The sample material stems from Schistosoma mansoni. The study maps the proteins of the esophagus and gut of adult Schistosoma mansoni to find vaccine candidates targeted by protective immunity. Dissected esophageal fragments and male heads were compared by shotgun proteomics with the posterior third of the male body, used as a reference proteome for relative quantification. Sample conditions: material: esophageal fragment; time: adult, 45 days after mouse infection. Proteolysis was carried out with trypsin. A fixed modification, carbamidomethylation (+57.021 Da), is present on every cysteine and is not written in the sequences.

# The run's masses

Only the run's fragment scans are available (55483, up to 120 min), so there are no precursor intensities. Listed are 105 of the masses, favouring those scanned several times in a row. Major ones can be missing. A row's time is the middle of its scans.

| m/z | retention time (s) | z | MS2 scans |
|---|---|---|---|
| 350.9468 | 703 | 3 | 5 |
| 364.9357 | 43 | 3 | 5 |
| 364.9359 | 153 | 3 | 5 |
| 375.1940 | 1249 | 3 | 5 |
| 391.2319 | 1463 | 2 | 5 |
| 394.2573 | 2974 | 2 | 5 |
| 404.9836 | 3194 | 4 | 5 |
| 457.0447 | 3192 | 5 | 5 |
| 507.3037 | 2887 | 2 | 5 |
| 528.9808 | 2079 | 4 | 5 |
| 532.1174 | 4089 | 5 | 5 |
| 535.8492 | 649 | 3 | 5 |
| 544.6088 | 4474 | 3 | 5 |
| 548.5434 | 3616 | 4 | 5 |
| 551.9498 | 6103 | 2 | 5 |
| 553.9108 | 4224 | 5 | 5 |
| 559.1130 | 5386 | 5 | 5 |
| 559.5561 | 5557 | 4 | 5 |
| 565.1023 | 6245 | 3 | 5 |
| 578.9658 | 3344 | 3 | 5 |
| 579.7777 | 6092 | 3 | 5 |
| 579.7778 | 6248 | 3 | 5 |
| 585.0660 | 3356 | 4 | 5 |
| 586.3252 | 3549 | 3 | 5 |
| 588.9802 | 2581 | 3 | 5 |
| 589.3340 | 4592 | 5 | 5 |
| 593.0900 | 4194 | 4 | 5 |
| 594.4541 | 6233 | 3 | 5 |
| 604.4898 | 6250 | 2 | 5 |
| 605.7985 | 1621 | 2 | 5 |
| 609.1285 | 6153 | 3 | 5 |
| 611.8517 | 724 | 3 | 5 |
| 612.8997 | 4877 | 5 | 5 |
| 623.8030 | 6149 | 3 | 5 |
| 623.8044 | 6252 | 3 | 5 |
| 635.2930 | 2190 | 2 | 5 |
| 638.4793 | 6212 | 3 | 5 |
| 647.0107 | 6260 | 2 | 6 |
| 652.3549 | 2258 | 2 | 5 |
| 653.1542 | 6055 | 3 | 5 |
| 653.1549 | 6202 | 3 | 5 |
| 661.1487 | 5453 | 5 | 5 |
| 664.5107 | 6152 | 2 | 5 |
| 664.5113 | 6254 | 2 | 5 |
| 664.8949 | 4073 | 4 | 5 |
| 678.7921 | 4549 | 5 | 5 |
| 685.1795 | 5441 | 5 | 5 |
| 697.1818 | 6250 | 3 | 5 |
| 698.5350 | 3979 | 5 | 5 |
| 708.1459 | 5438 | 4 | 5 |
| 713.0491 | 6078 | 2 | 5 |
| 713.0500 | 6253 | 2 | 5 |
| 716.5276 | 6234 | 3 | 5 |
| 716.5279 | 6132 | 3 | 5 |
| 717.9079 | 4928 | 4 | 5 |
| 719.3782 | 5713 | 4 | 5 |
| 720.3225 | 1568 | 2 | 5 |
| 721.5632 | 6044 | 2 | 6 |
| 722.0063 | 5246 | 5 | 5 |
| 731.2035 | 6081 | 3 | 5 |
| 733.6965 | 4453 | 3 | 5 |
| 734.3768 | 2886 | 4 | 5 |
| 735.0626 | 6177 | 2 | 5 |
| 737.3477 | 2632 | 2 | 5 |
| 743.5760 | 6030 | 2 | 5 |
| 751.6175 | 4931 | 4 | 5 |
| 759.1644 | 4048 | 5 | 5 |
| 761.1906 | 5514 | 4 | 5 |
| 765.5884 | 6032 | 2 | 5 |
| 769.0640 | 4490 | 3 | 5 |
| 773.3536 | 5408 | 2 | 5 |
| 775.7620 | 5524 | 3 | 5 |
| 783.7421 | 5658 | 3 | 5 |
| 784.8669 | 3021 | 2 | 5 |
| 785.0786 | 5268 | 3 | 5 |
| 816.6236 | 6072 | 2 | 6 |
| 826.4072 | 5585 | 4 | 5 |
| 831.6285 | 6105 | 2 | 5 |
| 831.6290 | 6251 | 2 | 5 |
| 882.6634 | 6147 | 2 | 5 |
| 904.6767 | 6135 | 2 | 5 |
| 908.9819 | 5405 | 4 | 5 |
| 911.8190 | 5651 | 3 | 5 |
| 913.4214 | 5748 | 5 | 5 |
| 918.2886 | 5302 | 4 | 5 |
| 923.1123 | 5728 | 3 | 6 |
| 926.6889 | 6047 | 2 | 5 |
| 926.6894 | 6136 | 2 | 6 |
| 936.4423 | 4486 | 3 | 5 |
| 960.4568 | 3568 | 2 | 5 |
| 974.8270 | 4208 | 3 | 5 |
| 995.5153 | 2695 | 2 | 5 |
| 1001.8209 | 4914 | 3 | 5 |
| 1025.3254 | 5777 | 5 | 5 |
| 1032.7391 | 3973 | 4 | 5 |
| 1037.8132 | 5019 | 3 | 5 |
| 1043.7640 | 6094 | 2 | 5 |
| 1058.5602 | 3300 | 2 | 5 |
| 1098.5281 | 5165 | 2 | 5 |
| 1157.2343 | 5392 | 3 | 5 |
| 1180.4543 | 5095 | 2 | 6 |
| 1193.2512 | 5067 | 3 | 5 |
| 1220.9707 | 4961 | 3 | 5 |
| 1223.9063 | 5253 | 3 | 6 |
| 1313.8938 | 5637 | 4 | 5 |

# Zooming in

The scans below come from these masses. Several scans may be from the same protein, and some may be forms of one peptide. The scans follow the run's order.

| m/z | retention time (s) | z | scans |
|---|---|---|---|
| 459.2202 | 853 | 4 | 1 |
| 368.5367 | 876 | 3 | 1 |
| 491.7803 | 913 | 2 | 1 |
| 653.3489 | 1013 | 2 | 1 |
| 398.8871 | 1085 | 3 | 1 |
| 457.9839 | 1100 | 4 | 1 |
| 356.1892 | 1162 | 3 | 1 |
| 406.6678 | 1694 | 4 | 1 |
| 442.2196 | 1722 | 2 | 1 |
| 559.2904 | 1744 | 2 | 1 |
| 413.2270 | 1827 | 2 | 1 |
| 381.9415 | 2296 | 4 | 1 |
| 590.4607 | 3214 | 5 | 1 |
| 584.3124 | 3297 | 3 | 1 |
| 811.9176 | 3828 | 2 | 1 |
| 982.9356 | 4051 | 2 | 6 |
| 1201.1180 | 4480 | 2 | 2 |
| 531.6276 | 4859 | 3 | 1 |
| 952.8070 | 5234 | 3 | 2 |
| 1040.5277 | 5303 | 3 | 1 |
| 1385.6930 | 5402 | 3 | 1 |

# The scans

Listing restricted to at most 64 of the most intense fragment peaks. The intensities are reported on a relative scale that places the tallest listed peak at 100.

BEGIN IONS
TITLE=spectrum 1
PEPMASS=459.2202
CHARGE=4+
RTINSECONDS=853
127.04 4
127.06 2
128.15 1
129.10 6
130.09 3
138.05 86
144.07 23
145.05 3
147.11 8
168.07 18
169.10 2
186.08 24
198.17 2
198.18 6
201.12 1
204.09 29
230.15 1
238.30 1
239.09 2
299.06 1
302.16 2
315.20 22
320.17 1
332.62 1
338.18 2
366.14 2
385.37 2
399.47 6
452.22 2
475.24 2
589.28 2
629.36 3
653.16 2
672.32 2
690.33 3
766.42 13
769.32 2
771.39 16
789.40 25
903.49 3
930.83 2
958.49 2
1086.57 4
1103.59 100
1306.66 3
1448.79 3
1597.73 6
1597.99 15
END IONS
Call: LSHHNTVPAK plus O-linked sugar of composition HexNAc2Hex2 (+730.264 Da), site not determined (very likely)
Marked peaks:
mz,ion
129.10,y(1)-18
130.09,y(1)-17
138.05,HexNAc fragment oxonium
144.07,HexNAc fragment oxonium
147.11,y(1)
168.07,HexNAc-2H2O oxonium
169.10,int. PA
186.08,HexNAc-H2O oxonium
201.12,b(2)
204.09,HexNAc oxonium
315.20,y(3)
320.17,b(3)-18
338.18,b(3)
366.14,HexHexNAc oxonium
452.22,int. HNTV
475.24,b(4)
589.28,b(5)
629.36,y(6)
672.32,b(6)-18
690.33,b(6)
766.42,y(7)
771.39,b(7)-18
789.40,b(7)
903.49,y(8)
1103.59,Y0
1306.66,Y1

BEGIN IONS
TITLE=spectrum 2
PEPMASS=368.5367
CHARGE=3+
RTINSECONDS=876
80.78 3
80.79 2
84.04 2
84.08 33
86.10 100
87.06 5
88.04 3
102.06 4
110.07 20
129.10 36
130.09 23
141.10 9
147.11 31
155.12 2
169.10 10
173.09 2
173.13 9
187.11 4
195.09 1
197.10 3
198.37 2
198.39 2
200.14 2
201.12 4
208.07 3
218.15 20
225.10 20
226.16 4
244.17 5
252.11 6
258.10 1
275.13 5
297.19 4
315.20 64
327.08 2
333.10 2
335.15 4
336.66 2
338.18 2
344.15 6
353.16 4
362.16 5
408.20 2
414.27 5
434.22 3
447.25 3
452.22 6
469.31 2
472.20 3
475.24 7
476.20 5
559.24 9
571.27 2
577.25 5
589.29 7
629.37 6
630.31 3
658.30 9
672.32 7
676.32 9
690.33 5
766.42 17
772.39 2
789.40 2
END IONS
Call: LSHHNTVPAK (near certain)
Marked peaks:
mz,ion
84.08,K-17 immonium
86.10,L/I immonium
87.06,N immonium
110.07,H immonium
129.10,y(1)-18
130.09,y(1)-17
141.10,int. PA-28
147.11,y(1)
169.10,int. PA
173.13,a(2)
197.10,int. SH-28
200.14,y(2)-18
201.12,b(2)
218.15,y(2)
225.10,int. SH
252.11,int. HN
275.13,int. HH
297.19,y(3)-18
315.20,y(3)
335.15,int. HNT-18
336.66,b(6)-18^2
338.18,b(3)
344.15,int. SHH-18
353.16,int. HNT
362.16,int. SHH
414.27,y(4)
447.25,a(4)
452.22,int. HNTV
475.24,b(4)
476.20,int. SHHN
571.27,b(5)-18
589.29,b(5)
629.37,y(6)
672.32,b(6)-18
690.33,b(6)
766.42,y(7)
789.40,b(7)

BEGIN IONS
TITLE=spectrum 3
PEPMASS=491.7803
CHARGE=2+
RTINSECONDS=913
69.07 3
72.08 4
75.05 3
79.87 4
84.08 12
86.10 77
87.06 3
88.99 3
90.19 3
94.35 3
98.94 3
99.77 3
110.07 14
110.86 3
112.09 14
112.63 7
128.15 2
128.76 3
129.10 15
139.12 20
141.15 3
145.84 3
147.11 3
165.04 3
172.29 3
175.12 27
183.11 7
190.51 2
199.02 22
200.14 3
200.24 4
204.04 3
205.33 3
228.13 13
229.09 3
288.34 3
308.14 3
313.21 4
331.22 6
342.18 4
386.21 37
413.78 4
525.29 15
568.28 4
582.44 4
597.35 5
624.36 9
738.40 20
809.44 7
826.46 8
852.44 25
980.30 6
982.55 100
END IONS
Call: INNVRPNR (very likely)
Marked peaks:
mz,ion
72.08,V immonium
86.10,L/I immonium
87.06,N immonium
112.09,R-17 immonium
175.12,y(1)
200.14,a(2)
228.13,b(2)
229.09,int. NN
342.18,b(3)
386.21,y(3)
525.29,y(4)-17
597.35,b(5)
624.36,y(5)-17
738.40,y(6)-17
852.44,y(7)-17
982.55,precursor

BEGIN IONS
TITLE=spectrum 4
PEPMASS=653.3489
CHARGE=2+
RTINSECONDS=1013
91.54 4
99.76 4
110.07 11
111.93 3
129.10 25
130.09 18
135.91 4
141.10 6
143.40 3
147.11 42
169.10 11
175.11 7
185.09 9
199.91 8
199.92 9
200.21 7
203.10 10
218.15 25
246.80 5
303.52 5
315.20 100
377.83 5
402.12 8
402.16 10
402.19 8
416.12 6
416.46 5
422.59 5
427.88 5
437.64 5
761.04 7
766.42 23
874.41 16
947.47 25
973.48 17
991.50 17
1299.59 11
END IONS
Relative to scan 2, the neutral mass is about 202.09 Da heavier. Recurring here: that scan's y(1), y(2), y(3) and y(7). Moved by the same mass: that scan's b(7) to 991.50 (b(9) here).
Call: TTLSHHNTVPAK (very likely)
Marked peaks:
mz,ion
110.07,H immonium
129.10,y(1)-18
130.09,y(1)-17
141.10,int. PA-28
147.11,y(1)
169.10,int. PA
175.11,a(2)
185.09,b(2)-18
203.10,b(2)
218.15,y(2)
315.20,y(3)
766.42,y(7)
874.41,b(8)-18
973.48,b(9)-18
991.50,b(9)

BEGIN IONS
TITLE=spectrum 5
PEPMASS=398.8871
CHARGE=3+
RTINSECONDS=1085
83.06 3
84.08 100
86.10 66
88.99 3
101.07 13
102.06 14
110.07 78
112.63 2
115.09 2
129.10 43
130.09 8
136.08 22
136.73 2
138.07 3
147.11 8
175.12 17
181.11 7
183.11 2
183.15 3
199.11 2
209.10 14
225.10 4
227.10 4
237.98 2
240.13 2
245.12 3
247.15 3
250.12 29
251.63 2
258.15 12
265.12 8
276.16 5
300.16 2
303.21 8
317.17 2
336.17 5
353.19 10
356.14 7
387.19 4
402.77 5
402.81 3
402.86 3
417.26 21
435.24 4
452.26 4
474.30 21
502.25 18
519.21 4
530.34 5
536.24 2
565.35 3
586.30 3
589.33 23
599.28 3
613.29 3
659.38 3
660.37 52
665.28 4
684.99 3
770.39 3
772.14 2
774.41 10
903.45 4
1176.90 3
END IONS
Call: KSHVLQPEEK (near certain)
Marked peaks:
mz,ion
84.08,K-17 immonium
86.10,L/I immonium
101.07,Q immonium
102.06,E immonium
110.07,H immonium
129.10,y(1)-18
130.09,y(1)-17
147.11,y(1)
199.11,b(2)-17
251.63,y(4)^2
258.15,y(2)-18
276.16,y(2)
336.17,b(3)-17
353.19,b(3)
356.14,int. PEE
387.19,y(3)-18
435.24,b(4)-17
452.26,b(4)
502.25,y(4)
565.35,b(5)
613.29,y(5)-17

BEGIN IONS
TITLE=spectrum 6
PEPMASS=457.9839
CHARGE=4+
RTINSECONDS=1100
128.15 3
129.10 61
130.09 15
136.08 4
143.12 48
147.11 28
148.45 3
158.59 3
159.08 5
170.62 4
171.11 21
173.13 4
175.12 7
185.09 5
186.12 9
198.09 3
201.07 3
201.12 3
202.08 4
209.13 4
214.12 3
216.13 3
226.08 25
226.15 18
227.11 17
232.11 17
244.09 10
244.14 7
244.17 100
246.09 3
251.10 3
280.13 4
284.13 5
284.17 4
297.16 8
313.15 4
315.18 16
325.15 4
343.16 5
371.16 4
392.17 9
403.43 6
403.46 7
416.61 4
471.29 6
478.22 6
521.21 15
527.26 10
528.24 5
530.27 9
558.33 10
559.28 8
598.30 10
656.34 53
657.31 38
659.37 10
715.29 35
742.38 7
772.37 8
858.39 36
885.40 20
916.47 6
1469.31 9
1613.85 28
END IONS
Call: ASRPGESKNDQTSNIPK (near certain)
Marked peaks:
mz,ion
129.10,y(1)-18
130.09,y(1)-17
147.11,y(1)
159.08,b(2)
170.62,y(3)-17^2
226.15,y(2)-18
244.17,y(2)
284.13,int. PGE
315.18,b(3)
371.16,int. PGES
471.29,y(4)
558.33,y(5)
598.30,b(6)
659.37,y(6)

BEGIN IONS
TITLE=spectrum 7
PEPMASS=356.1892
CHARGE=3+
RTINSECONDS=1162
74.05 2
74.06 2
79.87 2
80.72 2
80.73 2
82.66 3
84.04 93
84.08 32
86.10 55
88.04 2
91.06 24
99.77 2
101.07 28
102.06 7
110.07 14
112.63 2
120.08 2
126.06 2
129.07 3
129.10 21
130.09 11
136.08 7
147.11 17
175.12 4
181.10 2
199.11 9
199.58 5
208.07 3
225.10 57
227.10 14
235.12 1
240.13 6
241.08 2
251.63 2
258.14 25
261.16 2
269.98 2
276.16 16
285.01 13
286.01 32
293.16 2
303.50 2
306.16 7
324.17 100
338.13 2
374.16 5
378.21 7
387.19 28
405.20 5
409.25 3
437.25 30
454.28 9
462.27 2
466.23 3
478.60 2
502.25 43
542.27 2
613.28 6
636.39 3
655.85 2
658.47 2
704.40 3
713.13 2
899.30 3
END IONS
Against scan 5, the neutral mass is about 128.09 Da lighter. Shared peaks include scan 5's y(1), y(2), y(4) and y(4)^2. Shifted by that mass: scan 5's b(3) to 225.10 (b(2) here), b(4) to 324.17 (b(3) here), b(5) to 437.25 (b(4) here).
Call: SHVLQPEEK (near certain)
Marked peaks:
mz,ion
74.06,y(1)^2
84.04,E-18 immonium
84.08,K-17 immonium
86.10,L/I immonium
101.07,Q immonium
102.06,E immonium
110.07,H immonium
129.10,y(1)-18
130.09,y(1)-17
147.11,y(1)
199.11,int. PE-28
225.10,b(2)
227.10,int. PE
251.63,y(4)^2
258.14,y(2)-18
276.16,y(2)
306.16,b(3)-18
324.17,b(3)
387.19,y(3)-18
405.20,y(3)
409.25,a(4)
437.25,b(4)
502.25,y(4)
613.28,y(5)-17

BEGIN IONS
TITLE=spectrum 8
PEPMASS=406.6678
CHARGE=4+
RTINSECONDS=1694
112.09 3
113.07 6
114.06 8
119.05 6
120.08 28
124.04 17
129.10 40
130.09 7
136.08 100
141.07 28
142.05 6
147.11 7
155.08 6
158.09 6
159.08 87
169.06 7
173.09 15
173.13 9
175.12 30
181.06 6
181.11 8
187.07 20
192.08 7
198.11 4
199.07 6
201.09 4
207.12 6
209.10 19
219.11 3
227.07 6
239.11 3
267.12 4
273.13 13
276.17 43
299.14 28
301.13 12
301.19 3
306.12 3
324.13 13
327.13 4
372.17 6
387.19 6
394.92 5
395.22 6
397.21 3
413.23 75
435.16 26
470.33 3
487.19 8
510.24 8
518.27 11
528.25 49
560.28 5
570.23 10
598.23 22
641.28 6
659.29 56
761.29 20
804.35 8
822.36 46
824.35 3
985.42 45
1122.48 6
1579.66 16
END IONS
Call: DAEDAHYYMDHTR (near certain)
Marked peaks:
mz,ion
112.09,R-17 immonium
136.08,Y immonium
158.09,y(1)-17
159.08,a(2)
169.06,b(2)-18
173.09,int. AE-28
175.12,y(1)
181.11,int. AH-28
187.07,b(2)
198.11,y(3)-18^2
201.09,int. AE
207.12,y(3)^2
209.10,int. AH
239.11,int. HT
273.13,int. HY-28
276.17,y(2)
299.14,int. YY-28
301.13,int. HY
324.13,int. DAH
327.13,int. YY
372.17,int. AHY
395.22,y(3)-18
413.23,y(3)
487.19,int. DAHY
510.24,y(4)-18
528.25,y(4)
641.28,y(5)-18
659.29,y(5)
804.35,y(6)-18
822.36,y(6)
985.42,y(7)
1122.48,y(8)

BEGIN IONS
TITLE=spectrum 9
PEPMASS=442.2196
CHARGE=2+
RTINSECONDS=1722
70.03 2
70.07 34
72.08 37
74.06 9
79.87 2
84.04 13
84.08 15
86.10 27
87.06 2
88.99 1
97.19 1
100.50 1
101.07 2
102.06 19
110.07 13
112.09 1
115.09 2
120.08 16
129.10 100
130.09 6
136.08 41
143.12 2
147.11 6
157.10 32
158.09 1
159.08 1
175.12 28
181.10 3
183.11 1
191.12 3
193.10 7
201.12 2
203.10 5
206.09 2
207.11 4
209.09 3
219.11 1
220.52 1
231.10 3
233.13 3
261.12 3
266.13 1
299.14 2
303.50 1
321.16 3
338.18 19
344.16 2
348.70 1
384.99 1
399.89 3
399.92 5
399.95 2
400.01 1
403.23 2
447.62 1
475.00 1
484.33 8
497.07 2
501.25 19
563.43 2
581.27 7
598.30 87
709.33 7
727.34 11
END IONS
Call: GVEPYYR (near certain)
Marked peaks:
mz,ion
70.07,P immonium
72.08,V immonium
84.04,E-18 immonium
102.06,E immonium
112.09,R-17 immonium
129.10,a(2)
136.08,Y immonium
157.10,b(2)
158.09,y(1)-17
175.12,y(1)
233.13,int. PY-28
261.12,int. PY
321.16,y(2)-17
338.18,y(2)
501.25,y(3)
581.27,y(4)-17
598.30,y(4)
727.34,y(5)

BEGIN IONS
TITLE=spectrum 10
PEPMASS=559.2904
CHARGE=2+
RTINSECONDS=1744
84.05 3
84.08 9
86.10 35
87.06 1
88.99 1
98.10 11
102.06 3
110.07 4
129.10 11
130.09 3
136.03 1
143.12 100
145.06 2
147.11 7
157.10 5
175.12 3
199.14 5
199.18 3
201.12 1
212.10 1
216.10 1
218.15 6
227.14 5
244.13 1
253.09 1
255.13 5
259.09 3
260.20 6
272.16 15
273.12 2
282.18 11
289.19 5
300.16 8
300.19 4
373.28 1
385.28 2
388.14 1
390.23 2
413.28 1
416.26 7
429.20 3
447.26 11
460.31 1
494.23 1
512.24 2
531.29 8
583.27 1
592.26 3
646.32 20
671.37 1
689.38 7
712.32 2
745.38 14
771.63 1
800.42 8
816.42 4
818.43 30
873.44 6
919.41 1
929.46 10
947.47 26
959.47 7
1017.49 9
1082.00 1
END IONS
Call: VGSGAVDDLQR picked at isotope +1 (near certain)
Marked peaks:
mz,ion
84.05,Q-17 immonium
86.10,L/I immonium
129.10,a(2)
157.10,b(2)
175.12,y(1)
216.10,int. SGA
244.13,b(3)
273.12,int. GSGA
416.26,y(3)
531.29,y(4)
646.32,y(5)
745.38,y(6)
816.42,y(7)
873.44,y(8)
1017.49,y(10)

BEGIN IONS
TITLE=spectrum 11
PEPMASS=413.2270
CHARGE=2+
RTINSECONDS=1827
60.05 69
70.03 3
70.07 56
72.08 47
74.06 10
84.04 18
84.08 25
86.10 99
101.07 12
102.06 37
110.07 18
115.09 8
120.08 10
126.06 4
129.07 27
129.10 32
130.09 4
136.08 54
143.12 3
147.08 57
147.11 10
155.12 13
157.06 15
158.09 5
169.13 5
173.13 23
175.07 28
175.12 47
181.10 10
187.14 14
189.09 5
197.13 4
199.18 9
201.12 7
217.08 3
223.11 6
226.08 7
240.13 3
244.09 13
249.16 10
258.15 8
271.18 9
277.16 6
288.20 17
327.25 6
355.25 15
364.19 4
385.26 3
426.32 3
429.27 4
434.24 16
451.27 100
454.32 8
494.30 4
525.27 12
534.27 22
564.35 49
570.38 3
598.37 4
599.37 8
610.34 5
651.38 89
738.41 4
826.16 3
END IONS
Call: SSSLYIR (near certain)
Marked peaks:
mz,ion
60.05,a(1)
86.10,L/I immonium
136.08,Y immonium
147.08,a(2)
157.06,b(2)-18
158.09,y(1)-17
173.13,int. SL-28
175.07,b(2)
175.12,y(1)
201.12,int. SL
244.09,b(3)-18
249.16,int. LY-28
271.18,y(2)-17
277.16,int. LY
288.20,y(2)
364.19,int. SLY
434.24,y(3)-17
451.27,y(3)
564.35,y(4)
651.38,y(5)
738.41,y(6)
Likely also present: RVVVSGISYQK (3+), giving y(1) 147.11, b(3) 355.25, b(4) 454.32, y(4) 525.27, b(6) 598.37

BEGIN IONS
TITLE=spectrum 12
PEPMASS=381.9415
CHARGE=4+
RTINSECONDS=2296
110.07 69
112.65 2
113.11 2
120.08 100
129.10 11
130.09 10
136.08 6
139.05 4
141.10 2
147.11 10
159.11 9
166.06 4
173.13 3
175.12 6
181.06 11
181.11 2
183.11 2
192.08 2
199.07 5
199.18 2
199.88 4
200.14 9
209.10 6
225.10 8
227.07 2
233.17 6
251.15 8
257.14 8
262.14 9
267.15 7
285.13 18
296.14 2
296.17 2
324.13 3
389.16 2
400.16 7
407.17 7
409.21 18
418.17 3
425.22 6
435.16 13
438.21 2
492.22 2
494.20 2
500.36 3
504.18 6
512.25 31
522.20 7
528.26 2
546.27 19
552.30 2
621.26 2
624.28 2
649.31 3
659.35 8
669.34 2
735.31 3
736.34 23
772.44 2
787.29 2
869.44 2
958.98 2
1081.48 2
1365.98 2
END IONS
Call: EDAHSVNLIHFDK (near certain)
Marked peaks:
mz,ion
110.07,H immonium
120.08,F immonium
129.10,y(1)-18
130.09,y(1)-17
147.11,y(1)
181.11,int. AH-28
209.10,int. AH
225.10,int. HS
227.07,b(2)-18
251.15,int. IH
257.14,int. HF-28
262.14,y(2)
285.13,int. HF
296.14,int. AHS
324.13,int. DAH
400.16,int. HFD
409.21,y(3)
435.16,b(4)-18
438.21,int. HSVN
522.20,b(5)-18
528.26,y(4)-18
546.27,y(4)
621.26,b(6)-18
659.35,y(5)
735.31,b(7)-18
772.44,y(6)

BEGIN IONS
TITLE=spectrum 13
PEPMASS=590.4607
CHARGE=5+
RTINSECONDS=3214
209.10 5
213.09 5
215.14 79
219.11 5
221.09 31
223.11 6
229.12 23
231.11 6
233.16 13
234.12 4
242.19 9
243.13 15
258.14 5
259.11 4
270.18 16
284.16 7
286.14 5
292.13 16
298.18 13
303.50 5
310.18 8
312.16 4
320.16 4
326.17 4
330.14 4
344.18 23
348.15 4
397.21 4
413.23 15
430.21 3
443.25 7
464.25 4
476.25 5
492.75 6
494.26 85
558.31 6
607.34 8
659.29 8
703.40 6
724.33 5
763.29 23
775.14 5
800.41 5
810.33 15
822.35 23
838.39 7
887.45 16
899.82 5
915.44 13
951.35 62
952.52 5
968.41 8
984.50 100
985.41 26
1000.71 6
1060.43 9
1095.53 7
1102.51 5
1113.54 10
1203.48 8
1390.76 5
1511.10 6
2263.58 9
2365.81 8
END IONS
Call: GYAFIEFENPRDAEDAHYYMDHTR picked at isotope +1 (very likely)
Marked peaks:
mz,ion
221.09,b(2)
292.13,b(3)
330.14,y(5)^2
413.23,y(3)
659.29,y(5)
822.35,y(6)
985.41,y(7)

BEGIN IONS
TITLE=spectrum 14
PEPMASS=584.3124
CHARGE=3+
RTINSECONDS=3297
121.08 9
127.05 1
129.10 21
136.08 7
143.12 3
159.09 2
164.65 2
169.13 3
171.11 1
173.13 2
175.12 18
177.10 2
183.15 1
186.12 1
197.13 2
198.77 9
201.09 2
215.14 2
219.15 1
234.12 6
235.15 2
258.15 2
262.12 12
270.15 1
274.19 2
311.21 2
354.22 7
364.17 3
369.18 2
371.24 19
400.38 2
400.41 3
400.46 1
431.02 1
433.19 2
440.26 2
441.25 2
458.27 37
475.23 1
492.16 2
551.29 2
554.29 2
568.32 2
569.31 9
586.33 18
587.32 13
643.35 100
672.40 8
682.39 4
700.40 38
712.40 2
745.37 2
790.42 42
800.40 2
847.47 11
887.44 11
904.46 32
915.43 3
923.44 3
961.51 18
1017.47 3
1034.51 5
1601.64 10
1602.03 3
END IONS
Call: KSGLGSGLFNFGQSPVR (near certain)
Marked peaks:
mz,ion
143.12,int. GL-28
169.13,int. PV-28
171.11,int. GL
175.12,y(1)
186.12,y(3)^2
197.13,int. PV
234.12,int. FN-28
258.15,int. SGL
262.12,int. FN
274.19,y(2)
354.22,y(3)-17
371.24,y(3)
440.26,y(4)-18
441.25,y(4)-17
458.27,y(4)
568.32,y(5)-18
569.31,b(7)-18
586.33,y(5)
643.35,y(6)
672.40,a(8)
682.39,b(8)-18
700.40,b(8)
790.42,y(7)
847.47,b(9)
887.44,y(8)-17
904.46,y(8)
961.51,b(10)
1034.51,y(9)-17

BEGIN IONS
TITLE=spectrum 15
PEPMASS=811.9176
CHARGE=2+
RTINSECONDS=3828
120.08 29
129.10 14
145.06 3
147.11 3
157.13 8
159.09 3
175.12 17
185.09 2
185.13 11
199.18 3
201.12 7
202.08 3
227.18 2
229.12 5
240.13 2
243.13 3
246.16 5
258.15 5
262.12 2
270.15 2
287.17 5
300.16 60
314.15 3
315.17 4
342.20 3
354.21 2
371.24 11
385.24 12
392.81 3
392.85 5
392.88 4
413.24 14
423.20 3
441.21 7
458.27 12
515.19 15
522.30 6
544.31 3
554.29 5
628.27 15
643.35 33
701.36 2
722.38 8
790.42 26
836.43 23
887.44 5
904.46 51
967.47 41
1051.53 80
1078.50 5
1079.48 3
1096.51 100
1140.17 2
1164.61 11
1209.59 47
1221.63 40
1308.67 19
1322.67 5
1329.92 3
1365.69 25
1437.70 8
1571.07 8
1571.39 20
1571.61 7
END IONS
Against scan 14, the neutral mass is about 128.09 Da lighter. Shared peaks include that scan's y(1), y(3), y(4), y(6), y(7) and y(8).
Call: SGLGSGLFNFGQSPVR (near certain)
Marked peaks:
mz,ion
120.08,F immonium
145.06,b(2)
175.12,y(1)
185.09,int. SP
202.08,int. GSG
240.13,b(3)-18
258.15,b(3)
262.12,int. FN
287.17,a(4)
315.17,b(4)
354.21,y(3)-17
371.24,y(3)
441.21,b(6)-18
458.27,y(4)
554.29,b(7)-18
643.35,y(6)
701.36,b(8)-18
790.42,y(7)
887.44,y(8)-17
904.46,y(8)
1051.53,y(9)
1164.61,y(10)
1221.63,y(11)
1308.67,y(12)
1365.69,y(13)
Likely also present: LADLIEMNAEYIAR (2+), giving b(2) 185.13, y(2) 246.16, b(3) 300.16, b(4) 413.24, y(4) 522.30, y(6) 722.38, y(7) 836.43, y(8) 967.47, y(9) 1096.51, y(10) 1209.59, y(12) 1437.70

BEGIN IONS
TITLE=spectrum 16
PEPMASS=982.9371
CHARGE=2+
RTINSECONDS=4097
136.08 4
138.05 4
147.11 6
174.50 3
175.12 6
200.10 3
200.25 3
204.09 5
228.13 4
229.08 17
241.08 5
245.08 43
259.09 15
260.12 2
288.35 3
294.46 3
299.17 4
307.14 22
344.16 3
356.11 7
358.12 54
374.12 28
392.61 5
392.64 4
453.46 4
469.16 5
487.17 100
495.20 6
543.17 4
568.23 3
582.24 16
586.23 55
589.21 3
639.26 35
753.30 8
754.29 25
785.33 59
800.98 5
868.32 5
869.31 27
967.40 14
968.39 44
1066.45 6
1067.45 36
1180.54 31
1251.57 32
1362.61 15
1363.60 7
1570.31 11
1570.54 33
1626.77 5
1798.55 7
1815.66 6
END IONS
Call: no peptide assigned

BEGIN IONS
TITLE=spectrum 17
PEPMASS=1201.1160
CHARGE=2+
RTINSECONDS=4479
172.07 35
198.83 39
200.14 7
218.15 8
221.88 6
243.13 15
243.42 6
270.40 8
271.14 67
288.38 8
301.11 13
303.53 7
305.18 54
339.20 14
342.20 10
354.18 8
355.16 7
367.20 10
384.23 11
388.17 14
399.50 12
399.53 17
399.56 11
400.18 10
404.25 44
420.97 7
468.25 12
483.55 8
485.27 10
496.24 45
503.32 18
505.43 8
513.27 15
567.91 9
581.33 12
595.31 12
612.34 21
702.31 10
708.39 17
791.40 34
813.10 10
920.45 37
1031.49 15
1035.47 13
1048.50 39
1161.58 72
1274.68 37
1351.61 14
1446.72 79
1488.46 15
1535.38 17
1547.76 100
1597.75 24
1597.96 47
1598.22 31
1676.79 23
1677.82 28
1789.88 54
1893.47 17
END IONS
Call: unknown

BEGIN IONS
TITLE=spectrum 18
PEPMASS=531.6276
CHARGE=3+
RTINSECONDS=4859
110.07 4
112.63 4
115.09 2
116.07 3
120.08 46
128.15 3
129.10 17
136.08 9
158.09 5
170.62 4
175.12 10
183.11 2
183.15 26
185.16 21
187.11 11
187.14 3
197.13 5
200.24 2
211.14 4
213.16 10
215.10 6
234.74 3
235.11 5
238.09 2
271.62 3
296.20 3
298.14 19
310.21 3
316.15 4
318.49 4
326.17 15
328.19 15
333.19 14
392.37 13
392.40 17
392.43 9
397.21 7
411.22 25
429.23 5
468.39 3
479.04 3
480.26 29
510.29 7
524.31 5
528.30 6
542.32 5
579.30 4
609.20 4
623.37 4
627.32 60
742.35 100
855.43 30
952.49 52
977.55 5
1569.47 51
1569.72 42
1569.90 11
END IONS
Call: IVDVTIPLDFFTGR (very likely)
Marked peaks:
mz,ion
120.08,F immonium
158.09,y(1)-17
175.12,y(1)
183.15,int. IP-28
185.16,a(2)
187.11,int. VD-28
211.14,int. IP
213.16,b(2)
215.10,int. VD
298.14,int. DVT-18
316.15,int. DVT
326.17,int. PLD
328.19,b(3)
333.19,y(3)
429.23,int. DVTI
480.26,y(4)
510.29,b(5)-18
528.30,b(5)
623.37,b(6)-18
627.32,y(5)
742.35,y(6)
855.43,y(7)
952.49,y(8)

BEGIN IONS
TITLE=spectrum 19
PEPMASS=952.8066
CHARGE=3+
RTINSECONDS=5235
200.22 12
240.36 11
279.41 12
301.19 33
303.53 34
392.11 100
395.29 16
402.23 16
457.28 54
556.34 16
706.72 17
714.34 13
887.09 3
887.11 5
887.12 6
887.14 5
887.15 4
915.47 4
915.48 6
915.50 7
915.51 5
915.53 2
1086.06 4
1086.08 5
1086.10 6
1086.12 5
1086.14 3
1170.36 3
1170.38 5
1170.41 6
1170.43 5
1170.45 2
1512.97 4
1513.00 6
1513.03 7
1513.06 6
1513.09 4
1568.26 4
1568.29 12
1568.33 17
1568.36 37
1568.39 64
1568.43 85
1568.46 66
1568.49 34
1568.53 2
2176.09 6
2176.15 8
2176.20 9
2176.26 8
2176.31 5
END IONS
Call: ATAGEANVPFLSVSGSEFLEM[Oxidation]FVGVGPK (toss-up)
Marked peaks:
mz,ion
301.19,y(3)
457.28,y(5)
556.34,y(6)
714.34,b(8)
915.50,y(9)-64

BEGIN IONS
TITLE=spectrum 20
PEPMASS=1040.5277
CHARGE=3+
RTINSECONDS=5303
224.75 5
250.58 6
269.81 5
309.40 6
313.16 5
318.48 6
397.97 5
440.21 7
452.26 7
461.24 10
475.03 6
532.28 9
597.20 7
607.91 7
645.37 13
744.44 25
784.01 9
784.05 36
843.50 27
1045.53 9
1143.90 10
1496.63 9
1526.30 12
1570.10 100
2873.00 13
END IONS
Call: ENTLNQLLVEMDGFTTQENVVVLAATNR (toss-up)
Marked peaks:
mz,ion
440.21,b(4)-18
461.24,y(4)
532.28,y(5)
645.37,y(6)
744.44,y(7)
843.50,y(8)

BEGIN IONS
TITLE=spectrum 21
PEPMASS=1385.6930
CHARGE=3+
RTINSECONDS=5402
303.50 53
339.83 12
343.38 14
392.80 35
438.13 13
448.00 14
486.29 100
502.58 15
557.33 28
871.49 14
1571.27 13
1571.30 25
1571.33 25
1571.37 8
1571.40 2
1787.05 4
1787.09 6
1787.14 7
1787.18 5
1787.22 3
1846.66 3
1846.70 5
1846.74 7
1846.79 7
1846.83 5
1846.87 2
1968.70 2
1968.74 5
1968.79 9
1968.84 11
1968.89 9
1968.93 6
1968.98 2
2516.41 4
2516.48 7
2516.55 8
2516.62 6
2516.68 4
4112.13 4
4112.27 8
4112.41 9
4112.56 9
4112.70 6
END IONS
Call: none found

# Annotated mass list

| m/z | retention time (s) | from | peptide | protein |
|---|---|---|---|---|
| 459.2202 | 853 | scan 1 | LSHHNTVPAK and O-linked sugar of composition HexNAc2Hex2 (+730.264 Da), position not fixed by the fragments | Secreted protein (G4VMN2) |
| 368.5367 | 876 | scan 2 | LSHHNTVPAK | Secreted protein (G4VMN2) |
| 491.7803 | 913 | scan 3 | INNVRPNR | Putative serine/arginine rich splicing factor (A0A3Q0KE47) |
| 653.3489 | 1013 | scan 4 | TTLSHHNTVPAK | Secreted protein (G4VMN2) |
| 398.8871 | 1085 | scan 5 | KSHVLQPEEK | Afg3-like protein 2 (M41 family) (A0A3Q0KS05) |
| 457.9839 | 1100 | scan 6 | ASRPGESKNDQTSNIPK | Afg3-like protein 2 (M41 family) (A0A3Q0KS05) |
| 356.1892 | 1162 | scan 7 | SHVLQPEEK | Afg3-like protein 2 (M41 family) (A0A3Q0KS05) |
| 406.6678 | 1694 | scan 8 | DAEDAHYYMDHTR | Putative serine/arginine rich splicing factor (A0A3Q0KE47) |
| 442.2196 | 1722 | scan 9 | GVEPYYR | Putative serine/arginine rich splicing factor (A0A3Q0KE47) |
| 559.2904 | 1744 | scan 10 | VGSGAVDDLQR picked at isotope +1 | Afg3-like protein 2 (M41 family) (A0A3Q0KS05) |
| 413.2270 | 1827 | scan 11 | SSSLYIR | Putative serine/arginine rich splicing factor (A0A3Q0KE47) |
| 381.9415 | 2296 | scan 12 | EDAHSVNLIHFDK | Afg3-like protein 2 (M41 family) (A0A3Q0KS05) |
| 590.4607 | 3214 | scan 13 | GYAFIEFENPRDAEDAHYYMDHTR picked at isotope +1 | Putative serine/arginine rich splicing factor (A0A3Q0KE47) |
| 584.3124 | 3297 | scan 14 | KSGLGSGLFNFGQSPVR | Afg3-like protein 2 (M41 family) (A0A3Q0KS05) |
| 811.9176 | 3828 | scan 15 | SGLGSGLFNFGQSPVR | Afg3-like protein 2 (M41 family) (A0A3Q0KS05) |
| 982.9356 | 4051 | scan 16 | unlabelled | - |
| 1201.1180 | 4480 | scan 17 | unlabelled | - |
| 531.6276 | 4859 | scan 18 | IVDVTIPLDFFTGR | Putative serine/arginine rich splicing factor (A0A3Q0KE47) |
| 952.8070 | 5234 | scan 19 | ATAGEANVPFLSVSGSEFLEM[Oxidation]FVGVGPK (uncertain) | Afg3-like protein 2 (M41 family) (A0A3Q0KS05), if the peptide is right |
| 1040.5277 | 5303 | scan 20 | ENTLNQLLVEMDGFTTQENVVVLAATNR (uncertain) | Afg3-like protein 2 (M41 family) (A0A3Q0KS05), if the peptide is right |
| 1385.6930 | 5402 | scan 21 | unlabelled | - |

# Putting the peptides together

- Scans 1, 2 and 4: 2 peptides of Secreted protein (G4VMN2). These scans cover residues 46-55 and 75-86 of its 172 residues.
- Scans 3, 8, 9, 11, 13 and 18: 6 peptides of Putative serine/arginine rich splicing factor (A0A3Q0KE47). These scans cover residues 5-11, 32-45, 48-71, 124-130 and 144-151 of its 210 residues.
- Scans 5, 6, 7, 10, 12, 14 and 15: 7 peptides of Afg3-like protein 2 (M41 family) (A0A3Q0KS05). These scans cover residues 47-63, 227-243, 479-491, 503-512 and 586-596 of its 733 residues. Scans 19 and 20 may belong here too.